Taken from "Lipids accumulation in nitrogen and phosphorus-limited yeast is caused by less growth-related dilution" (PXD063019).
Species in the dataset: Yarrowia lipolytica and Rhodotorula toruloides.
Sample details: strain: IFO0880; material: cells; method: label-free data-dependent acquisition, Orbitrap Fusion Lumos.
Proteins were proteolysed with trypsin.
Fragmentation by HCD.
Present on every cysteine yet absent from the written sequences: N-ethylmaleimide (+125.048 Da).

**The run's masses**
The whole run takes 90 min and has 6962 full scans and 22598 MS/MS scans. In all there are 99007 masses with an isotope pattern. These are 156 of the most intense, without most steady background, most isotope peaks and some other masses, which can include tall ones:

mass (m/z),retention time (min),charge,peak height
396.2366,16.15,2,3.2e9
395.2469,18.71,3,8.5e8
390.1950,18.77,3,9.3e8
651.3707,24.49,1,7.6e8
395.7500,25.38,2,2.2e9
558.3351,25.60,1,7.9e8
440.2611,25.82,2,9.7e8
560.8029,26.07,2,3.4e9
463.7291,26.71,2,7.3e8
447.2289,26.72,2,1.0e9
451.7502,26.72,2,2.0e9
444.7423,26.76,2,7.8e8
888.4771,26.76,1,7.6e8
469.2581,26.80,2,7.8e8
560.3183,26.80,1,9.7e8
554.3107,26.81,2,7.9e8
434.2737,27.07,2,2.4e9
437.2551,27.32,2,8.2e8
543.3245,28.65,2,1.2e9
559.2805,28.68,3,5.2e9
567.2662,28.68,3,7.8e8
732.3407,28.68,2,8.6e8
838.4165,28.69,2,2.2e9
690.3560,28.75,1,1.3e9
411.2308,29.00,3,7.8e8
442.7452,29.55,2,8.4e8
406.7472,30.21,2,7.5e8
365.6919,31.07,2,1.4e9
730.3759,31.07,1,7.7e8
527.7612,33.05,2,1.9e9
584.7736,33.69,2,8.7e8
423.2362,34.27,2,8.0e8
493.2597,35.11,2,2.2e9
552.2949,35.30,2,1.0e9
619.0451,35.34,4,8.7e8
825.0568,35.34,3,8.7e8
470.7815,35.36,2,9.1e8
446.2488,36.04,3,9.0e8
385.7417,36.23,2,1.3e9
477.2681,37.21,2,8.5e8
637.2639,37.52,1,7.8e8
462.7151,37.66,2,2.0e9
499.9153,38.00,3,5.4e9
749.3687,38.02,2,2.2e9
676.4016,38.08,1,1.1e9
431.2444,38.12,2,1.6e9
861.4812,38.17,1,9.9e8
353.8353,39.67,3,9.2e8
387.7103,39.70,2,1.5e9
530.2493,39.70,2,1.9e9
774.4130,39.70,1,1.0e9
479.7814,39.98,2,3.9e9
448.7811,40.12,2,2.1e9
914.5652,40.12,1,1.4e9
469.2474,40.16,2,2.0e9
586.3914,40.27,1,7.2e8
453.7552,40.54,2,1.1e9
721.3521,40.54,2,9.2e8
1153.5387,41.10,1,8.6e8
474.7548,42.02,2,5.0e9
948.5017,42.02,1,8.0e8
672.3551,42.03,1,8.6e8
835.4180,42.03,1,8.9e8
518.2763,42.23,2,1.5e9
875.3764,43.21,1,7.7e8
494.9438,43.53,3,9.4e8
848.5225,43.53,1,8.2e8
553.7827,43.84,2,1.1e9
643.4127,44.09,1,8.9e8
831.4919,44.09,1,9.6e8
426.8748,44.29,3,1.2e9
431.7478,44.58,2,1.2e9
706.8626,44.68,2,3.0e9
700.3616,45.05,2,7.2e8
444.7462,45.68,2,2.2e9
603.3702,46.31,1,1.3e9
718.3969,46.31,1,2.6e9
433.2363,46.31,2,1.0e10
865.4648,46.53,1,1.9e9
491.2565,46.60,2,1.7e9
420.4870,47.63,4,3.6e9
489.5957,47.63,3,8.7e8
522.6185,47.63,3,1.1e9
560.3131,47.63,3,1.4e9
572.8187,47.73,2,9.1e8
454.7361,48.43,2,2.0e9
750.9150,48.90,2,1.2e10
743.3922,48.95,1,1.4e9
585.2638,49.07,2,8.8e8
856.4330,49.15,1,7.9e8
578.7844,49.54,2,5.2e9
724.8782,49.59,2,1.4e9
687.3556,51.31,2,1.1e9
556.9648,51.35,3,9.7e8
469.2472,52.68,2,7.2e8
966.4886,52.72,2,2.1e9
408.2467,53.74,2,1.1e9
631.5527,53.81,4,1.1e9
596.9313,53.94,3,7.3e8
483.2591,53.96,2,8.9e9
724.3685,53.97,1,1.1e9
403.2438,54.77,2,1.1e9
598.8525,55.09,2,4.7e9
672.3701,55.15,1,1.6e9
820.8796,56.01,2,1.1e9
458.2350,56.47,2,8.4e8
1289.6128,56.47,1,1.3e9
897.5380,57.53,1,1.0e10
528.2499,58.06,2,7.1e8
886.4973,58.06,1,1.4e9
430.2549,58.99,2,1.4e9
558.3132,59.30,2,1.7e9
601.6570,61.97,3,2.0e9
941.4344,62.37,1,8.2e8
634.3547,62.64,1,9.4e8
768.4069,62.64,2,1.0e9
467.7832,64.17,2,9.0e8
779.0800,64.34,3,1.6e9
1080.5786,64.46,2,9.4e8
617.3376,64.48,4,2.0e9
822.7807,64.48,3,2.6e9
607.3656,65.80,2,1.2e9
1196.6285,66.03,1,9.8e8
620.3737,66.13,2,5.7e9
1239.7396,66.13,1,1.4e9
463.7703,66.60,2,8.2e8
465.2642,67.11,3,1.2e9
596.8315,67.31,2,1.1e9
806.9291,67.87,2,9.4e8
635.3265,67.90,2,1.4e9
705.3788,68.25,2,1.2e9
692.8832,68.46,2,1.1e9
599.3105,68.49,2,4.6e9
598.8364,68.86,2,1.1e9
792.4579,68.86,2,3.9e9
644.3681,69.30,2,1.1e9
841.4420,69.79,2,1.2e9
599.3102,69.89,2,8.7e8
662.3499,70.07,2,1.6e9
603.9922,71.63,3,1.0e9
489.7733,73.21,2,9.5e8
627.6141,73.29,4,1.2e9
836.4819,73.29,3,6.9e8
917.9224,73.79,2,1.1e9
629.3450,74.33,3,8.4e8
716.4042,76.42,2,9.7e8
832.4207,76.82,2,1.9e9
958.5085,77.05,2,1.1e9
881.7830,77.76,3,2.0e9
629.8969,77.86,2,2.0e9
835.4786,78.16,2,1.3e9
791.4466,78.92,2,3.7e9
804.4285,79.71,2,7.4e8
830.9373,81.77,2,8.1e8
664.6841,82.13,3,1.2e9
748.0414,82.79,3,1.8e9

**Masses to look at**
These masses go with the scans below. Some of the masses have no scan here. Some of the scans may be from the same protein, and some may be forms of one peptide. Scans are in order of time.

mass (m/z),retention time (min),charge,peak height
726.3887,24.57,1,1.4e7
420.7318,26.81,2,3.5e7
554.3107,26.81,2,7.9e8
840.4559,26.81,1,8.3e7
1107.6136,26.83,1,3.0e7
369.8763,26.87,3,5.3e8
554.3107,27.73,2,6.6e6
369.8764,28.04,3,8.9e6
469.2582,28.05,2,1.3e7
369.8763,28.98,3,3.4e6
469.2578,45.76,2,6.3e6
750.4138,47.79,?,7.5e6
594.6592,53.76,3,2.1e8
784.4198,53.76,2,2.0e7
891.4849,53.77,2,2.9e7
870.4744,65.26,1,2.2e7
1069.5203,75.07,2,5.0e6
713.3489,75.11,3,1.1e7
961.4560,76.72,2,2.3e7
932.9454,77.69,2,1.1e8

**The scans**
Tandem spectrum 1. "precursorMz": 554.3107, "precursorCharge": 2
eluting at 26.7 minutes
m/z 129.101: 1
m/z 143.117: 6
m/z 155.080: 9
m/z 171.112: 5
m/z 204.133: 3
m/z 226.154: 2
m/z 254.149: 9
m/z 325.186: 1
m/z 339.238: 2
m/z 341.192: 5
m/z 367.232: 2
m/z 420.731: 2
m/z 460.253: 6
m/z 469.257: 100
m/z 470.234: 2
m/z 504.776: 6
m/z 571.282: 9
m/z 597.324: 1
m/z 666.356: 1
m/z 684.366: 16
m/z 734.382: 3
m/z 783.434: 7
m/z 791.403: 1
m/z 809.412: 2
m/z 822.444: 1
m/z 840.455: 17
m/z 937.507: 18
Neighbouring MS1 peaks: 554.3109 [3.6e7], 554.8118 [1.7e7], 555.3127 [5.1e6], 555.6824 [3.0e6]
Peaks accounted for:
- y2, 204.133
- y3, 341.192
- y4, 470.234
- y5, 571.282
- y6, 684.366
- y7, 783.434
- y8, 840.455
- y8^2+, 420.731
- y9, 937.507
- y9^2+, 469.257
- y10^2+, 504.776
- b2, 171.112
- b4, 325.186
- y1-H2O, 129.101
- y6-H2O, 666.356
- y8-H2O, 822.444
- y9-H2O^2+, 460.253
- a2, 143.117
- internal PG, 155.080
- internal PGV, 254.149
- internal PGVL, 367.232
- internal PGVLTE, 597.324
Best candidate: VAPGVLTEHGK, probability 99%

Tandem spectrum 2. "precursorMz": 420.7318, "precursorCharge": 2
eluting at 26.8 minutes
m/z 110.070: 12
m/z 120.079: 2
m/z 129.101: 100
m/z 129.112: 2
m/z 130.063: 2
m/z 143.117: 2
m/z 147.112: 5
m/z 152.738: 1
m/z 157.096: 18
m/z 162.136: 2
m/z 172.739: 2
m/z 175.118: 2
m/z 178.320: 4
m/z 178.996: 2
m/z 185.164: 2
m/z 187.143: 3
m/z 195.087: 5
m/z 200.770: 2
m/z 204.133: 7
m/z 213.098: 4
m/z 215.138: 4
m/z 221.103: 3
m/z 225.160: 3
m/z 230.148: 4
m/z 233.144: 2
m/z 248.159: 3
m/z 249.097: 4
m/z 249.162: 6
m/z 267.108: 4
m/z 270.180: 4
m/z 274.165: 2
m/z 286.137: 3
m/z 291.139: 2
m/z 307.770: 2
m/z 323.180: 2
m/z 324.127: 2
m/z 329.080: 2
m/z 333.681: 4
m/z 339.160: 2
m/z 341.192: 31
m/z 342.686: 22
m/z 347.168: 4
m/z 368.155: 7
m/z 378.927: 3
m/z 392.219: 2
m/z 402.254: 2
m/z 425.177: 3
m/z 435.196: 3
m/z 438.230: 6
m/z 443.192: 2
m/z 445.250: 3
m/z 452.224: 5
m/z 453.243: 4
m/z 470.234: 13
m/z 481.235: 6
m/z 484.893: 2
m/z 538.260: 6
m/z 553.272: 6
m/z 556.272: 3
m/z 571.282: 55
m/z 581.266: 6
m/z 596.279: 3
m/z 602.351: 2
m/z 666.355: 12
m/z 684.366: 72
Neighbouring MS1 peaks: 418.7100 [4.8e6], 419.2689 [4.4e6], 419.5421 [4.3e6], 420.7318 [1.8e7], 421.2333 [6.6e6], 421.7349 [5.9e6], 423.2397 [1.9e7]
Against scan 1, this peptide measures about 267.16 Da lighter. The two peak together, so the shorter may have broken off the longer in the ion source. Shared peaks include scan 1's y2, y3, y4, y5 and y6.
Peaks accounted for:
- y1, 147.112
- y2, 204.133
- y3, 341.192
- y4, 470.234
- y5, 571.282
- y6, 684.366
- y6^2+, 342.686
- y7^2+, 392.219
- b2, 157.096
- b3, 270.180
- y3-H2O, 323.180
- y4-H2O, 452.224
- y5-H2O, 553.272
- y6-H2O, 666.355
- y6-H2O^2+, 333.681
- a2, 129.101
- internal LT-CO, 187.143
- internal HG, 195.087
- internal LT, 215.138
- internal EH-H2O, 249.097
- internal EH, 267.108
- internal EHG, 324.127
- internal TEH, 368.155
- internal TEHG, 425.177
- internal LTEH, 481.235
- H immonium, 110.070
Best candidate: GVLTEHGK, probability 99%

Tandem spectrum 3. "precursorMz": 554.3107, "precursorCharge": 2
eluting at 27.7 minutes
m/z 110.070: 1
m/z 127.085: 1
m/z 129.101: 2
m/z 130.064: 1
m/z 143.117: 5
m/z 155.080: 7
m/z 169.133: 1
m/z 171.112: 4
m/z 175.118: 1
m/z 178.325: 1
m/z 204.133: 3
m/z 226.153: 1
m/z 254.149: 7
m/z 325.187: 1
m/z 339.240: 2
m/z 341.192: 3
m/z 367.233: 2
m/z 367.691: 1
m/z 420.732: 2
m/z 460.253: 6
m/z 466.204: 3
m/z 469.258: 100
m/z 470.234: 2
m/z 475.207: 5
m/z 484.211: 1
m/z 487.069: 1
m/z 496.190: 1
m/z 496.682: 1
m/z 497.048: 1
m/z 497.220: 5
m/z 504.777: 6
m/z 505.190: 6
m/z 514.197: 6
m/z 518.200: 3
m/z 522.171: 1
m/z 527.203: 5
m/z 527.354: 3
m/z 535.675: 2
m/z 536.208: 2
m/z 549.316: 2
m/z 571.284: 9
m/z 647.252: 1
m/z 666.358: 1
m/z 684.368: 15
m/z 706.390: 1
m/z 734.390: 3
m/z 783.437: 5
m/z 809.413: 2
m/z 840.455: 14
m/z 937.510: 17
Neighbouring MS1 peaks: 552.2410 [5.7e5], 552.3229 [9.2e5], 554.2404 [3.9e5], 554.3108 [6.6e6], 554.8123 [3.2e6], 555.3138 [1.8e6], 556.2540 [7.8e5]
Same precursor as scan 1. Shared peaks include scan 1's y5, y6, y7, y8, y8^2+, y9, y9^2+ and y10^2+.
Peaks accounted for:
- y2, 204.133
- y3, 341.192
- y4, 470.234
- y5, 571.284
- y6, 684.368
- y7, 783.437
- y8, 840.455
- y8^2+, 420.732
- y9, 937.510
- y9^2+, 469.258
- y10^2+, 504.777
- b2, 171.112
- b4, 325.187
- y1-H2O, 129.101
- y6-H2O, 666.358
- y9-H2O^2+, 460.253
- a2, 143.117
- internal PG-CO, 127.085
- internal PG, 155.080
- internal PGV, 254.149
- internal PGVL, 367.233
- H immonium, 110.070
Best candidate: VAPGVLTEHGK, probability 99%

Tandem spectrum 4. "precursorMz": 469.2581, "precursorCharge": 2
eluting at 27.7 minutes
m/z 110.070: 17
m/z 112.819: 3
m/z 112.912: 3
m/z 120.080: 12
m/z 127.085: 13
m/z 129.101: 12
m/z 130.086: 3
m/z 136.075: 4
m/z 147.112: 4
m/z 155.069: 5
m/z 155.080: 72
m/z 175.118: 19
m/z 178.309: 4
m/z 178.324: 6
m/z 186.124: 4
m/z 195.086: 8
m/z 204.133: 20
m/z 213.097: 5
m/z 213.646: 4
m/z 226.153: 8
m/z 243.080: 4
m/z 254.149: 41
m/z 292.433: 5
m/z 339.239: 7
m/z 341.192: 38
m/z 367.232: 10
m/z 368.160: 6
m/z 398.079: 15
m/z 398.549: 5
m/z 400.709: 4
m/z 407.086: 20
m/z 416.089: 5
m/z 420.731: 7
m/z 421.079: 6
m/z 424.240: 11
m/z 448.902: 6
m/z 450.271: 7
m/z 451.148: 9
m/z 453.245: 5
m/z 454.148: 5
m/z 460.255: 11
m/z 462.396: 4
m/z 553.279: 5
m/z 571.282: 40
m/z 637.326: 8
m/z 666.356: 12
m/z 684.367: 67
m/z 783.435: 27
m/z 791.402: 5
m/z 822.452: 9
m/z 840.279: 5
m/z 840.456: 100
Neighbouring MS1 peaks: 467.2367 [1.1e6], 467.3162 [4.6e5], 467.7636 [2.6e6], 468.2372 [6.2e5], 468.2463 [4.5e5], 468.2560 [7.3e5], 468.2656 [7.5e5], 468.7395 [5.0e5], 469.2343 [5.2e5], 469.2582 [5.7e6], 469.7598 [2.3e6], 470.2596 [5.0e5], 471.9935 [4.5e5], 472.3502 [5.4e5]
Relative to scan 2, this peptide measures about 97.05 Da heavier. Recurring here: that scan's y1, y2, y3, y5 and y6. Shifted by that mass: scan 2's b2 to 254.149 (b3 here), b3 to 367.232 (b4 here).
Peaks accounted for:
- y1, 147.112
- y2, 204.133
- y3, 341.192
- y5, 571.282
- y6, 684.367
- y7, 783.435
- y8, 840.456
- y8^2+, 420.731
- b2, 155.080
- b3, 254.149
- b4, 367.232
- b8, 791.402
- y1-H2O, 129.101
- y1-NH3, 130.086
- y2-H2O, 186.124
- y6-H2O, 666.356
- y8-H2O, 822.452
- b5-H2O, 450.271
- a2, 127.085
- a3, 226.153
- a4, 339.239
- precursor-H2O^2+, 460.255
- internal HG, 195.086
- H immonium, 110.070
Best candidate: PGVLTEHGK, probability 99%

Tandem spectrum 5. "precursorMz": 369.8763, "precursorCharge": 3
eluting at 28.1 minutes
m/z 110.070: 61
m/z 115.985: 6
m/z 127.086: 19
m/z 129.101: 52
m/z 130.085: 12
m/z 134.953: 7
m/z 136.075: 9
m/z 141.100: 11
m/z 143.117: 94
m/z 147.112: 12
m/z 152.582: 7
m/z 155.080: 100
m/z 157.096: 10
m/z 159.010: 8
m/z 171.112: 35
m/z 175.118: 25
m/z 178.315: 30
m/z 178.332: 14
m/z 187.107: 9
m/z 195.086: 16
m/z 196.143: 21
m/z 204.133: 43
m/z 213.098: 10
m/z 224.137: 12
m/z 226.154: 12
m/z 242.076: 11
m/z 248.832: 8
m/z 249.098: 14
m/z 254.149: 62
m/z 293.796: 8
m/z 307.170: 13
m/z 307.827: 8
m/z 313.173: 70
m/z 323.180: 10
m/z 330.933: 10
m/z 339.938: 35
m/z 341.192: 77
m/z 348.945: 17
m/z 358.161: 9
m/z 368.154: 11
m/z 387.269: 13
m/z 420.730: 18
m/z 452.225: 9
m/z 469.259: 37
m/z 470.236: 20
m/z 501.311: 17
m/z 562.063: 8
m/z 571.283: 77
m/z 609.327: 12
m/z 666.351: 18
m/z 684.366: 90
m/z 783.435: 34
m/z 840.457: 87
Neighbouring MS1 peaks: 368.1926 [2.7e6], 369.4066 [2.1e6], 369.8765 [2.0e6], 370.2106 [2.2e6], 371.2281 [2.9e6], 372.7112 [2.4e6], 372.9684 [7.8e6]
The same neutral mass as scan 1, at another charge. Shared peaks include that scan's y3, y4, y5, y6, y7, y8, y8^2+ and y9^2+.
Peaks accounted for:
- y1, 147.112
- y2, 204.133
- y3, 341.192
- y4, 470.236
- y5, 571.283
- y6, 684.366
- y7, 783.435
- y8, 840.457
- y8^2+, 420.730
- y9^2+, 469.259
- y9^3+, 313.173
- b2, 171.112
- y1-H2O, 129.101
- y1-NH3, 130.085
- y2-NH3, 187.107
- y3-H2O, 323.180
- y4-H2O, 452.225
- y6-H2O, 666.351
- a2, 143.117
- internal PG-CO, 127.086
- internal PG, 155.080
- internal GV, 157.096
- internal HG, 195.086
- internal PGV, 254.149
- internal TEH, 368.154
- H immonium, 110.070
Best candidate: VAPGVLTEHGK, probability 99%

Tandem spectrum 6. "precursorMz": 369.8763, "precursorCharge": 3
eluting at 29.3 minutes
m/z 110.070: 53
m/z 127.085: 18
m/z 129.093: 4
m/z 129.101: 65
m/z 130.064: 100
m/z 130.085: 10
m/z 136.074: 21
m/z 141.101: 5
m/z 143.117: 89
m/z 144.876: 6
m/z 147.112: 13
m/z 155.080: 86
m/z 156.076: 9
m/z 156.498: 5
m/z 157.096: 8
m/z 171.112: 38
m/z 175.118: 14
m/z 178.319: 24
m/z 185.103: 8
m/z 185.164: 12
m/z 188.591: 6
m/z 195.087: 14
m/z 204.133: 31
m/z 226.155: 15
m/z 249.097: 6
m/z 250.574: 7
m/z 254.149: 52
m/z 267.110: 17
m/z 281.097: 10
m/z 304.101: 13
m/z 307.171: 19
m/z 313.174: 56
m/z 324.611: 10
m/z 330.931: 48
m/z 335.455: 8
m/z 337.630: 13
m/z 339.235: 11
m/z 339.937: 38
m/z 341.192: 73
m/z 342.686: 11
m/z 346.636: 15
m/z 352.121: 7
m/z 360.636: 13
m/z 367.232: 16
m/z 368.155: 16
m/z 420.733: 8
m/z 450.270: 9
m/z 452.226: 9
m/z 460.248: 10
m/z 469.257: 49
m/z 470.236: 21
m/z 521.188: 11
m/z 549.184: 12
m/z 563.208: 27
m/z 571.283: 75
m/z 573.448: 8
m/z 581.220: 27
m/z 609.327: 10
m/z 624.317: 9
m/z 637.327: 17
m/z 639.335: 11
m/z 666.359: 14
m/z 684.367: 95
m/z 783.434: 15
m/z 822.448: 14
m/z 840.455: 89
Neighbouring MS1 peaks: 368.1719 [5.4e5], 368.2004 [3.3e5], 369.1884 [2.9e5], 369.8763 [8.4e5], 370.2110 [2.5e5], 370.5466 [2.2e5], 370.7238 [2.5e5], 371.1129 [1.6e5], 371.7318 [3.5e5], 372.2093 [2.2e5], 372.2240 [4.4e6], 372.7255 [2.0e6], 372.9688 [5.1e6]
Same precursor as scan 5. The peaks in common include that scan's y4, y5, y6, y7, y8, y8^2+, y9^2+ and y9^3+.
Peaks accounted for:
- y1, 147.112
- y2, 204.133
- y3, 341.192
- y4, 470.236
- y5, 571.283
- y6, 684.367
- y6^2+, 342.686
- y7, 783.434
- y8, 840.455
- y8^2+, 420.733
- y9^2+, 469.257
- y9^3+, 313.174
- b2, 171.112
- y1-H2O, 129.101
- y1-NH3, 130.085
- y4-H2O, 452.226
- y6-H2O, 666.359
- y8-H2O, 822.448
- y9-H2O^2+, 460.248
- a2, 143.117
- internal PG-CO, 127.085
- internal PG, 155.080
- internal GV, 157.096
- internal HG, 195.087
- internal EH-H2O, 249.097
- internal PGV, 254.149
- internal EH, 267.110
- internal PGVL, 367.232
- internal TEH, 368.155
- H immonium, 110.070
Best candidate: VAPGVLTEHGK, probability 99%

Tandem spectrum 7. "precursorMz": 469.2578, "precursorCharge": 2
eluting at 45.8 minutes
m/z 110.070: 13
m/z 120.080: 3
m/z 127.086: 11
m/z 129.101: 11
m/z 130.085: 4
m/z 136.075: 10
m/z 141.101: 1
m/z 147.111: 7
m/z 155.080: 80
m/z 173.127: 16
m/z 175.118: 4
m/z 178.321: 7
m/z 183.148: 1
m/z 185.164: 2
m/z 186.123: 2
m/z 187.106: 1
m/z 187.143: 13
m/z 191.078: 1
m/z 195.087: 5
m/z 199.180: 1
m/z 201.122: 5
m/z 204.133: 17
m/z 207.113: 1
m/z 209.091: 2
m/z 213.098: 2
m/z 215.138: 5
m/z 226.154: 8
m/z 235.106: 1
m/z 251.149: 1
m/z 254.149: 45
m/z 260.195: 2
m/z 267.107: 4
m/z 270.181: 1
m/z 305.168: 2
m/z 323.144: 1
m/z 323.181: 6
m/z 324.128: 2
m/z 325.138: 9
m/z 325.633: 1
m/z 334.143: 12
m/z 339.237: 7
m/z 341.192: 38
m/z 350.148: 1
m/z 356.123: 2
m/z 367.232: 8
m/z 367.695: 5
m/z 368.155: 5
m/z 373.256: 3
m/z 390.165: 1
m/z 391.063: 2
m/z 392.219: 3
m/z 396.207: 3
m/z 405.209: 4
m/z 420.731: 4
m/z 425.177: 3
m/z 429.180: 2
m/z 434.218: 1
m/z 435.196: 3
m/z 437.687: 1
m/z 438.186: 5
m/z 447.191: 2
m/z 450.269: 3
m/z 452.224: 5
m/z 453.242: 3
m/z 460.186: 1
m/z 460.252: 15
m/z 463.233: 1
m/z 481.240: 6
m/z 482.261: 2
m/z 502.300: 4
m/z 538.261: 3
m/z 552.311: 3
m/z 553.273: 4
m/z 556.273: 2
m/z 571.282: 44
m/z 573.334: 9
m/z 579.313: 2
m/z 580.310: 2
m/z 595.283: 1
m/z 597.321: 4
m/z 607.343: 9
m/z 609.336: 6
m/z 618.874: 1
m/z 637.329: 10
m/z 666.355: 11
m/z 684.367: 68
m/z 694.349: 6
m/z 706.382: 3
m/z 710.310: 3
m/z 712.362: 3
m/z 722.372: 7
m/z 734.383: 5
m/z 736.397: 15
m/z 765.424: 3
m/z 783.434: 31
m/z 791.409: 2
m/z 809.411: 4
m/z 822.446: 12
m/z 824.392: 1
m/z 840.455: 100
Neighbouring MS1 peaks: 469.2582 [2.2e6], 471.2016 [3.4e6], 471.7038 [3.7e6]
Same precursor as scan 4, but 18 min later. Shared peaks include that scan's y1, y2, y3, y5, y6, y7, y8 and y8^2+.
Peaks accounted for:
- y1, 147.111
- y2, 204.133
- y3, 341.192
- y5, 571.282
- y6, 684.367
- y7, 783.434
- y7^2+, 392.219
- y8, 840.455
- y8^2+, 420.731
- b2, 155.080
- b3, 254.149
- b4, 367.232
- b6, 597.321
- b7, 734.383
- b7^2+, 367.695
- b8, 791.409
- b8^2+, 396.207
- y1-H2O, 129.101
- y1-NH3, 130.085
- y2-H2O, 186.123
- y2-NH3, 187.106
- y3-H2O, 323.181
- y4-H2O, 452.224
- y5-H2O, 553.273
- y6-H2O, 666.355
- y7-H2O, 765.424
- y8-H2O, 822.446
- b5-H2O, 450.269
- b6-H2O, 579.313
- a2, 127.086
- a3, 226.154
- a4, 339.237
- a7, 706.382
- precursor-H2O^2+, 460.252
- internal LT-CO, 187.143
- internal HG, 195.087
- internal LT, 215.138
- internal EH, 267.107
- internal GVL, 270.181
- internal EHG, 324.128
- internal TEH-H2O, 350.148
- internal TEH, 368.155
- internal TEHG, 425.177
- internal LTEH, 481.240
- H immonium, 110.070
Best candidate: PGVLTEHGK, probability 99%

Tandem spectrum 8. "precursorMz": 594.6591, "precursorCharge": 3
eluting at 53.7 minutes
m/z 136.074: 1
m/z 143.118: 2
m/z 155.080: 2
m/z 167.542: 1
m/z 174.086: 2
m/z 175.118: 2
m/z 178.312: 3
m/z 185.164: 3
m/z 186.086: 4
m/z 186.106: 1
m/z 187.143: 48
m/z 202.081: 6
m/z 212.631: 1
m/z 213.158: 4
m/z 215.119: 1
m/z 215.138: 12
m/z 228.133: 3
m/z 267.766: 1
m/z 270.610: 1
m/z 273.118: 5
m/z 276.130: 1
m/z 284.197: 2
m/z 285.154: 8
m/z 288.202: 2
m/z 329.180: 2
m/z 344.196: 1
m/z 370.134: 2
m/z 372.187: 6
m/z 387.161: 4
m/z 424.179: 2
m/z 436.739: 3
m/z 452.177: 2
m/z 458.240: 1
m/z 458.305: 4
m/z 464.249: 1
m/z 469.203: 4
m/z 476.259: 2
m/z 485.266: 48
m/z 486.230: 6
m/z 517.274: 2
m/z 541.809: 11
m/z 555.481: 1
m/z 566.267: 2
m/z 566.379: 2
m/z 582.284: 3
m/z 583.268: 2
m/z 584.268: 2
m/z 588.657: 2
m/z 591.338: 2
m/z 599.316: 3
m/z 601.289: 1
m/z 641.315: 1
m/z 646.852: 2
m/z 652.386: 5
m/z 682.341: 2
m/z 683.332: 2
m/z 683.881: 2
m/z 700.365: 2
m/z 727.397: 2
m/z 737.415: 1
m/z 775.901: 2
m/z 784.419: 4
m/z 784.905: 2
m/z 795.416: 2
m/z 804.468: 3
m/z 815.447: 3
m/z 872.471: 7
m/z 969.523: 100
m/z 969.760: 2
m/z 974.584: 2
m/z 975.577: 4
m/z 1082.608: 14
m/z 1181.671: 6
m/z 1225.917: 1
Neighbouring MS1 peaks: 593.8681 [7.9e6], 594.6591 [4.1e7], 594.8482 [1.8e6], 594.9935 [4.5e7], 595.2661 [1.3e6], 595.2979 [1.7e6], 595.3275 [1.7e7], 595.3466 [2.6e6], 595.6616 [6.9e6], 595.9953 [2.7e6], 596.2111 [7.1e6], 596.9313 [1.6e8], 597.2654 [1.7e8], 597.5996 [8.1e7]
Peaks accounted for:
- y1, 175.118
- y2, 288.202
- y4, 458.305
- y6, 652.386
- y7, 815.447
- y8, 872.471
- y8^2+, 436.739
- y9, 969.523
- y9^2+, 485.266
- y10, 1082.608
- y10^2+, 541.809
- y11, 1181.671
- y11^2+, 591.338
- y13^2+, 683.881
- y14^2+, 727.397
- y15^2+, 784.419
- b2, 215.138
- b3, 329.180
- b6, 601.289
- b7, 700.365
- y12-NH3^2+, 646.852
- y15-NH3^2+, 775.901
- b6-NH3, 584.268
- b7-NH3, 683.332
- b16-H2O^2+, 795.416
- a2, 187.143
- precursor-H2O^3+, 588.657
- internal PG, 155.080
- internal NS-CO, 174.086
- internal VI-CO, 185.164
- internal GQ, 186.086
- internal NS, 202.081
- internal VI, 213.158
- internal LN, 228.133
- internal SGQ, 273.118
- internal AVL, 284.197
- internal GQV, 285.154
- internal LNSG, 372.187
- internal NSGQ, 387.161
- Y immonium, 136.074
Best candidate: TLNSGQVIPGYGHAVLR, probability 99%

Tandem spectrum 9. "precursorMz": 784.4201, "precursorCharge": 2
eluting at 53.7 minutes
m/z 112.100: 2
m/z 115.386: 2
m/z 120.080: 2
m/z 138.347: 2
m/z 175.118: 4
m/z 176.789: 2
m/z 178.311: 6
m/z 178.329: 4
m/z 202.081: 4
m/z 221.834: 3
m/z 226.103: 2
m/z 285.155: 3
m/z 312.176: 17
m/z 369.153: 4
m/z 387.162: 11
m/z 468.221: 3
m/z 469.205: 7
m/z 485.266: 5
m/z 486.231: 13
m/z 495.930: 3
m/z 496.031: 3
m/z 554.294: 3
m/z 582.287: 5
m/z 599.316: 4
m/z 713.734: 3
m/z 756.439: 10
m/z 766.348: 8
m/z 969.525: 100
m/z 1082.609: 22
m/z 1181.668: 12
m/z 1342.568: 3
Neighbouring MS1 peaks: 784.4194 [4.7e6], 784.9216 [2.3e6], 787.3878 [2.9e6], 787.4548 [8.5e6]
Compared with scan 8, the neutral mass is about 214.13 Da lighter. The two peak together, so the shorter may have broken off the longer in the ion source. Shared peaks include that scan's y1, y9, y9^2+, y10 and y11. Shifted by that mass: that scan's b6 to 387.162 (b4 here), b7 to 486.231 (b5 here).
Peaks accounted for:
- y1, 175.118
- y9, 969.525
- y9^2+, 485.266
- y10, 1082.609
- y11, 1181.668
- b2, 202.081
- b4, 387.162
- b5, 486.231
- b6, 599.316
- b4-H2O, 369.153
- b5-H2O, 468.221
- b5-NH3, 469.205
- b6-NH3, 582.287
- internal GQV, 285.155
Best candidate: NSGQVIPGYGHAVLR, probability 90%

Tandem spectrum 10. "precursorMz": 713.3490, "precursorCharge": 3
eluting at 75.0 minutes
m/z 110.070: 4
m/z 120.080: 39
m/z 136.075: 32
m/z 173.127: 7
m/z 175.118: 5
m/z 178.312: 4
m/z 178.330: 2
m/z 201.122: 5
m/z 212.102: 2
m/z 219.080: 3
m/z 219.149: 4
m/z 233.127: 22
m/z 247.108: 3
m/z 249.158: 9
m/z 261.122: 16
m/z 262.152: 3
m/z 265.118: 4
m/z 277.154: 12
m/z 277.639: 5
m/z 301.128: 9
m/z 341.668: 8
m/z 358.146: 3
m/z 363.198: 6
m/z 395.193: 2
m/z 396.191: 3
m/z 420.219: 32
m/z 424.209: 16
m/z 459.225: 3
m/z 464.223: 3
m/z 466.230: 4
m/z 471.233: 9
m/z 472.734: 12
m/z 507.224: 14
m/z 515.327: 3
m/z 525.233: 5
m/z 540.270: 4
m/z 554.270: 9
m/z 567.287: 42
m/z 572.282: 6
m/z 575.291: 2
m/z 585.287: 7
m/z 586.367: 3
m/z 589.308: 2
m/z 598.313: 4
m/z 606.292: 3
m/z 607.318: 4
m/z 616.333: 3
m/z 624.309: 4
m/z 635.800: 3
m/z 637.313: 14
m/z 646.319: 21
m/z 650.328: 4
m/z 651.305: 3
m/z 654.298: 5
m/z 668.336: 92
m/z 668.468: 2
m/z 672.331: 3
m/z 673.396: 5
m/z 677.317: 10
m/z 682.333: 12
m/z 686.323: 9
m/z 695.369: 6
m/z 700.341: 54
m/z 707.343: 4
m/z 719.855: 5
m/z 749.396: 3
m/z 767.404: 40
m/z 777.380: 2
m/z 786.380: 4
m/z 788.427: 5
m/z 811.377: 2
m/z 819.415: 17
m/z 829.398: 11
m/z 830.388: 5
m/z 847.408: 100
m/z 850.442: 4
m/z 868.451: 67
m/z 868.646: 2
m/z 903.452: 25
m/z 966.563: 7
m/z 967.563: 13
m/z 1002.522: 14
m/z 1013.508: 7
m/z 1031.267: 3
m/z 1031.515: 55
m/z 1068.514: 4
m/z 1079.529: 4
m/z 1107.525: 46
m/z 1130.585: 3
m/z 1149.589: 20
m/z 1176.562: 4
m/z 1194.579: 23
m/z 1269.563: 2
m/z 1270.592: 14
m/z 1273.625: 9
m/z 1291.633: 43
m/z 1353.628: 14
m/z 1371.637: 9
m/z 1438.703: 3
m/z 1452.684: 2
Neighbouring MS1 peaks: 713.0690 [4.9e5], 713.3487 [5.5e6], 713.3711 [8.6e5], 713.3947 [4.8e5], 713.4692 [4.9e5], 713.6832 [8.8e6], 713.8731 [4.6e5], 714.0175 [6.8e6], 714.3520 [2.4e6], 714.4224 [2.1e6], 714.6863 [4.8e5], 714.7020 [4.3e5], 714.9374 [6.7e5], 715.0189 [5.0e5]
Peaks accounted for:
- y1, 175.118
- y2, 262.152
- y3, 363.198
- y4, 420.219
- y5, 567.287
- y6, 668.336
- y7, 767.404
- y8, 868.451
- y9, 1031.515
- y10, 1194.579
- y11, 1291.633
- y11^2+, 646.319
- y12, 1438.703
- y12^2+, 719.855
- b2, 301.128
- b3, 358.146
- b4, 471.233
- b5, 572.282
- b6, 700.341
- b7, 847.408
- b7^2+, 424.209
- b8^2+, 472.734
- b9, 1107.525
- b9^2+, 554.270
- b10, 1270.592
- b10^2+, 635.800
- b11, 1371.637
- b11^2+, 686.323
- b13^2+, 786.380
- y6-H2O, 650.328
- y6-NH3, 651.305
- y7-H2O, 749.396
- y8-H2O, 850.442
- y9-H2O, 1013.508
- y10-H2O, 1176.562
- y11-H2O, 1273.625
- y11-H2O^2+, 637.313
- b5-H2O^2+, 277.639
- b6-H2O, 682.333
- b6-H2O^2+, 341.668
- b7-H2O, 829.398
- b7-NH3, 830.388
- b8-NH3^2+, 464.223
- b11-H2O, 1353.628
- b11-H2O^2+, 677.317
- b12-H2O, 1452.684
- b13-H2O^2+, 777.380
- a7, 819.415
- a9, 1079.529
- precursor-H2O^3+, 707.343
- internal TV-CO, 173.127
- internal TV, 201.122
- internal PY-CO, 233.127
- internal YT-H2O, 247.108
- internal PY, 261.122
- internal YT, 265.118
- internal PYYT, 525.233
- H immonium, 110.070
- F immonium, 120.080
- Y immonium, 136.075
Best candidate: HYGLTQFPYYTVTFGTSR, probability 99%

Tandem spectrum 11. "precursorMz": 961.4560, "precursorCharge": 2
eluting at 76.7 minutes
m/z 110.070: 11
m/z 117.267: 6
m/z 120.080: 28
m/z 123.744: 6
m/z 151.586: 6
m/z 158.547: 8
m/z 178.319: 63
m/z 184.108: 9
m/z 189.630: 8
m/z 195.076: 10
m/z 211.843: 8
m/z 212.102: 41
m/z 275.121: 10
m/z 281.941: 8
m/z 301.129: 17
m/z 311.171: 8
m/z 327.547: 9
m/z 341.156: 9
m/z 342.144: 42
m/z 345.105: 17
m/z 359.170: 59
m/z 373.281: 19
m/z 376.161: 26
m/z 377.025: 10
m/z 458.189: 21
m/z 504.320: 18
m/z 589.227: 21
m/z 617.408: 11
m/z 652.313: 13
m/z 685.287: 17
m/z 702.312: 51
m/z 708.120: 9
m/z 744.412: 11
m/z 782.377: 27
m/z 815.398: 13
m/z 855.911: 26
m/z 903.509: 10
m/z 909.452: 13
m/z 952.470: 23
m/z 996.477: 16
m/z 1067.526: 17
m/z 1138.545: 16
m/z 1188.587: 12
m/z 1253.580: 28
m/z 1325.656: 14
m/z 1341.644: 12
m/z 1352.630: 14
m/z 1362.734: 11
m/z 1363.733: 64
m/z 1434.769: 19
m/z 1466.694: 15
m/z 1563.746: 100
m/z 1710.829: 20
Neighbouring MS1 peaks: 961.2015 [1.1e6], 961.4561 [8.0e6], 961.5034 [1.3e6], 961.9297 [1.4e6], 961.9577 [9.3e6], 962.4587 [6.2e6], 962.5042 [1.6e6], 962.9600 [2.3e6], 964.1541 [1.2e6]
Peaks accounted for:
- y3, 376.161
- y5, 652.313
- y8, 909.452
- y9, 996.477
- y10, 1067.526
- y11, 1138.545
- y12, 1253.580
- y13, 1352.630
- y14, 1466.694
- y15, 1563.746
- y15^2+, 782.377
- y16, 1710.829
- y16^2+, 855.911
- b2, 212.102
- b3, 359.170
- b2-NH3, 195.076
- b3-H2O, 341.156
- b3-NH3, 342.144
- a2, 184.108
- precursor-H2O^2+, 952.470
- internal YH, 301.129
- internal PNV, 311.171
- H immonium, 110.070
- F immonium, 120.080
Best candidate: NPFPNVDAASGSLLYHYG, probability 99%

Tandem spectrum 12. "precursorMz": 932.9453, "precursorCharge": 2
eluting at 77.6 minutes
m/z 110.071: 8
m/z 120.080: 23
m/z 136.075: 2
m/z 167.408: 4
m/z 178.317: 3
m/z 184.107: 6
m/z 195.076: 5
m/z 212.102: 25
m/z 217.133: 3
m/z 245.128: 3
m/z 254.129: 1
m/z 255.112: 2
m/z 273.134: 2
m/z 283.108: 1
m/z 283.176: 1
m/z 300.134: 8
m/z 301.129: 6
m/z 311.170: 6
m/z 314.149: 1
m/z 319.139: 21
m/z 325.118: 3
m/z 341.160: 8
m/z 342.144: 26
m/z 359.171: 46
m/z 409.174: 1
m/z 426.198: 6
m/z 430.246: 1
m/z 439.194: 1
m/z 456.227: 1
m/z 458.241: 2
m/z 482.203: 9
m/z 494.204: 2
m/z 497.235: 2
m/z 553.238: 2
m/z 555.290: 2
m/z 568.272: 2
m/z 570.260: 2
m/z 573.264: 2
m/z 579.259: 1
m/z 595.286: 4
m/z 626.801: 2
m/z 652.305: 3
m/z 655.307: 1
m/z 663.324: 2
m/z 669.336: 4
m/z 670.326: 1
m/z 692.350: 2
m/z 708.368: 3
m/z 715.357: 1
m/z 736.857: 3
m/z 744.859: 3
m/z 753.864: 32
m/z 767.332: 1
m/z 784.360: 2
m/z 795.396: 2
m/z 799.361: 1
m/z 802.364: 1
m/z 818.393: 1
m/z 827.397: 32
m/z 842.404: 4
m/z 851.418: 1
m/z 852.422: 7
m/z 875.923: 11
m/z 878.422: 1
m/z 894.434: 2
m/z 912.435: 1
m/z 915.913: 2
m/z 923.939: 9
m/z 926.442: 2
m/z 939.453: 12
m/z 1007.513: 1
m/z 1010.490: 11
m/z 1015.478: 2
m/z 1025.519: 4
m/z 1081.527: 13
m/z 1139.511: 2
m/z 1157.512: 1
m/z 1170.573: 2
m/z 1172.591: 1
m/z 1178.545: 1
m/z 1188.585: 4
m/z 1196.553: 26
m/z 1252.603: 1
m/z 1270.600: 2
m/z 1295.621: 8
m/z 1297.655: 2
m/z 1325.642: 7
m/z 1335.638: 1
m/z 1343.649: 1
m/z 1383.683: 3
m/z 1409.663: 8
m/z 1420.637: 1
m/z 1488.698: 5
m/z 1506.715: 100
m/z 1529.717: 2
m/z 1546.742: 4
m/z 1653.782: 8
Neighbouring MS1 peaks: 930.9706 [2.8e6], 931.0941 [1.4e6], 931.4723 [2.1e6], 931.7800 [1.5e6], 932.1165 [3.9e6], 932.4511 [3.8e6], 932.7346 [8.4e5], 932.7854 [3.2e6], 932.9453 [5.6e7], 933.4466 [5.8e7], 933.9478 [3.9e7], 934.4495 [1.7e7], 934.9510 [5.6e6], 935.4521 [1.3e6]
Compared with scan 11, the neutral mass is about 57.02 Da lighter. Shared peaks include scan 11's b2 and b3. Shifted by that mass: that scan's y3 to 319.139 (y2 here), y5 to 595.286 (y4 here), y8 to 852.422 (y7 here), y9 to 939.453 (y8 here), y10 to 1010.490 (y9 here).
Peaks accounted for:
- y2, 319.139
- y3, 482.203
- y4, 595.286
- y5, 708.368
- y6, 795.396
- y7, 852.422
- y8, 939.453
- y9, 1010.490
- y10, 1081.527
- y11, 1196.553
- y12, 1295.621
- y13, 1409.663
- y14, 1506.715
- y14^2+, 753.864
- y15, 1653.782
- y15^2+, 827.397
- y16^2+, 875.923
- b2, 212.102
- b3, 359.171
- b4, 456.227
- b5, 570.260
- b6, 669.336
- b7, 784.360
- b12, 1157.512
- b13, 1270.600
- b14, 1383.683
- b15, 1546.742
- b16^2+, 842.404
- y2-H2O, 301.129
- y11-H2O, 1178.545
- y14-H2O, 1488.698
- y14-H2O^2+, 744.859
- y15-H2O^2+, 818.393
- b2-NH3, 195.076
- b3-H2O, 341.160
- b3-NH3, 342.144
- b4-NH3, 439.194
- b5-NH3, 553.238
- b6-NH3, 652.305
- b7-NH3, 767.332
- b12-H2O, 1139.511
- b15-NH3, 1529.717
- a2, 184.107
- precursor-H2O^2+, 923.939
- internal PF-CO, 217.133
- internal PF, 245.128
- internal PNV, 311.170
- internal PNVD, 426.198
- internal FPNV, 458.241
- internal PNVDA, 497.235
- internal PFPNV, 555.290
- internal PNVDAA, 568.272
- H immonium, 110.071
- F immonium, 120.080
- Y immonium, 136.075
Best candidate: NPFPNVDAASGSLLYHY, probability 99%

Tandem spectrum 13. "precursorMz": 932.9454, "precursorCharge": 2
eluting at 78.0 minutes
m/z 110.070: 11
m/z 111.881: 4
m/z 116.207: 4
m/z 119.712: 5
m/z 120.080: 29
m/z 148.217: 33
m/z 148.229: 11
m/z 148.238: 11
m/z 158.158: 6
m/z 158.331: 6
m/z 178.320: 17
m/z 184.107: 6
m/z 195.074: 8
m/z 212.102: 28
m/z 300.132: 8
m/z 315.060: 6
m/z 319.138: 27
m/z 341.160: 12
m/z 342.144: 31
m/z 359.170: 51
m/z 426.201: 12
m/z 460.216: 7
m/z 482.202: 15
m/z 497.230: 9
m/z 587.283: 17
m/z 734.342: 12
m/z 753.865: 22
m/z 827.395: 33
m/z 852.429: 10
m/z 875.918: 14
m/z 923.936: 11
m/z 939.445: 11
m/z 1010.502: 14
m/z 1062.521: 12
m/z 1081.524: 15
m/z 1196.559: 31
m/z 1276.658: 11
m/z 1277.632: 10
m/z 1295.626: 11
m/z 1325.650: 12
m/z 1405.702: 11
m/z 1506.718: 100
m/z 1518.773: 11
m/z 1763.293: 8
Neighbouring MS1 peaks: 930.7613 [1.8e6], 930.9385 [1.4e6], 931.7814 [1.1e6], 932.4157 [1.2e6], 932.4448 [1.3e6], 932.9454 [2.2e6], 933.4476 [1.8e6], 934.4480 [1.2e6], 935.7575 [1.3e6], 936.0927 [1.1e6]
Same precursor as scan 12 and at about the same time. The peaks in common include that scan's y9, y10, y11, y12, y14, y14^2+, y15^2+ and y16^2+.
Peaks accounted for:
- y2, 319.138
- y3, 482.202
- y7, 852.429
- y8, 939.445
- y9, 1010.502
- y10, 1081.524
- y11, 1196.559
- y12, 1295.626
- y14, 1506.718
- y14^2+, 753.865
- y15^2+, 827.395
- y16^2+, 875.918
- b2, 212.102
- b3, 359.170
- y12-H2O, 1277.632
- b2-NH3, 195.074
- b3-H2O, 341.160
- b3-NH3, 342.144
- a2, 184.107
- precursor-H2O^2+, 923.936
- internal PNVDA, 497.230
- H immonium, 110.070
- F immonium, 120.080
Best candidate: NPFPNVDAASGSLLYHY, probability 99%

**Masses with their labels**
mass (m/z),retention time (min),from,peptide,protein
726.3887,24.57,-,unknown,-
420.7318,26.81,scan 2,GVLTEHGK,Citrate synthase (A0A0K3CN89)
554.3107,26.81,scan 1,VAPGVLTEHGK,Citrate synthase (A0A0K3CN89)
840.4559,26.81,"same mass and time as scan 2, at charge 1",GVLTEHGK,Citrate synthase (A0A0K3CN89)
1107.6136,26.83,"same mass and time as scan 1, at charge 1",VAPGVLTEHGK,Citrate synthase (A0A0K3CN89)
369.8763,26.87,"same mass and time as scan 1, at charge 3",VAPGVLTEHGK,Citrate synthase (A0A0K3CN89)
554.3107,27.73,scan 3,VAPGVLTEHGK,Citrate synthase (A0A0K3CN89)
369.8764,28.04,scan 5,VAPGVLTEHGK,Citrate synthase (A0A0K3CN89)
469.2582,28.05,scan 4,PGVLTEHGK,Citrate synthase (A0A0K3CN89)
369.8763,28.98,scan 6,VAPGVLTEHGK,Citrate synthase (A0A0K3CN89)
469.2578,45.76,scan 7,PGVLTEHGK,Citrate synthase (A0A0K3CN89)
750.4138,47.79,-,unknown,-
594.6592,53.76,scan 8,TLNSGQVIPGYGHAVLR,Citrate synthase (A0A0K3CN89)
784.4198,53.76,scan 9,NSGQVIPGYGHAVLR,Citrate synthase (A0A0K3CN89)
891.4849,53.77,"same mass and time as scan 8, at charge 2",TLNSGQVIPGYGHAVLR,Citrate synthase (A0A0K3CN89)
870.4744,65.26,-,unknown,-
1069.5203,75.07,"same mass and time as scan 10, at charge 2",HYGLTQFPYYTVTFGTSR,Citrate synthase (A0A0K3CN89)
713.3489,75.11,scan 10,HYGLTQFPYYTVTFGTSR,Citrate synthase (A0A0K3CN89)
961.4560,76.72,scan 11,NPFPNVDAASGSLLYHYG,Citrate synthase (A0A0K3CN89)
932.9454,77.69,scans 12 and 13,NPFPNVDAASGSLLYHY,Citrate synthase (A0A0K3CN89)

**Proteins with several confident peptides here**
- Scans 1, 2, 3, 4, 5, 6, 7, 8, 9, 10, 11, 12 and 13: 8 peptides of Citrate synthase (FGENESH: predicted gene_15.241, A0A0K3CN89). These scans cover residues 328-344, 378-388 and 391-423 of its 457 residues.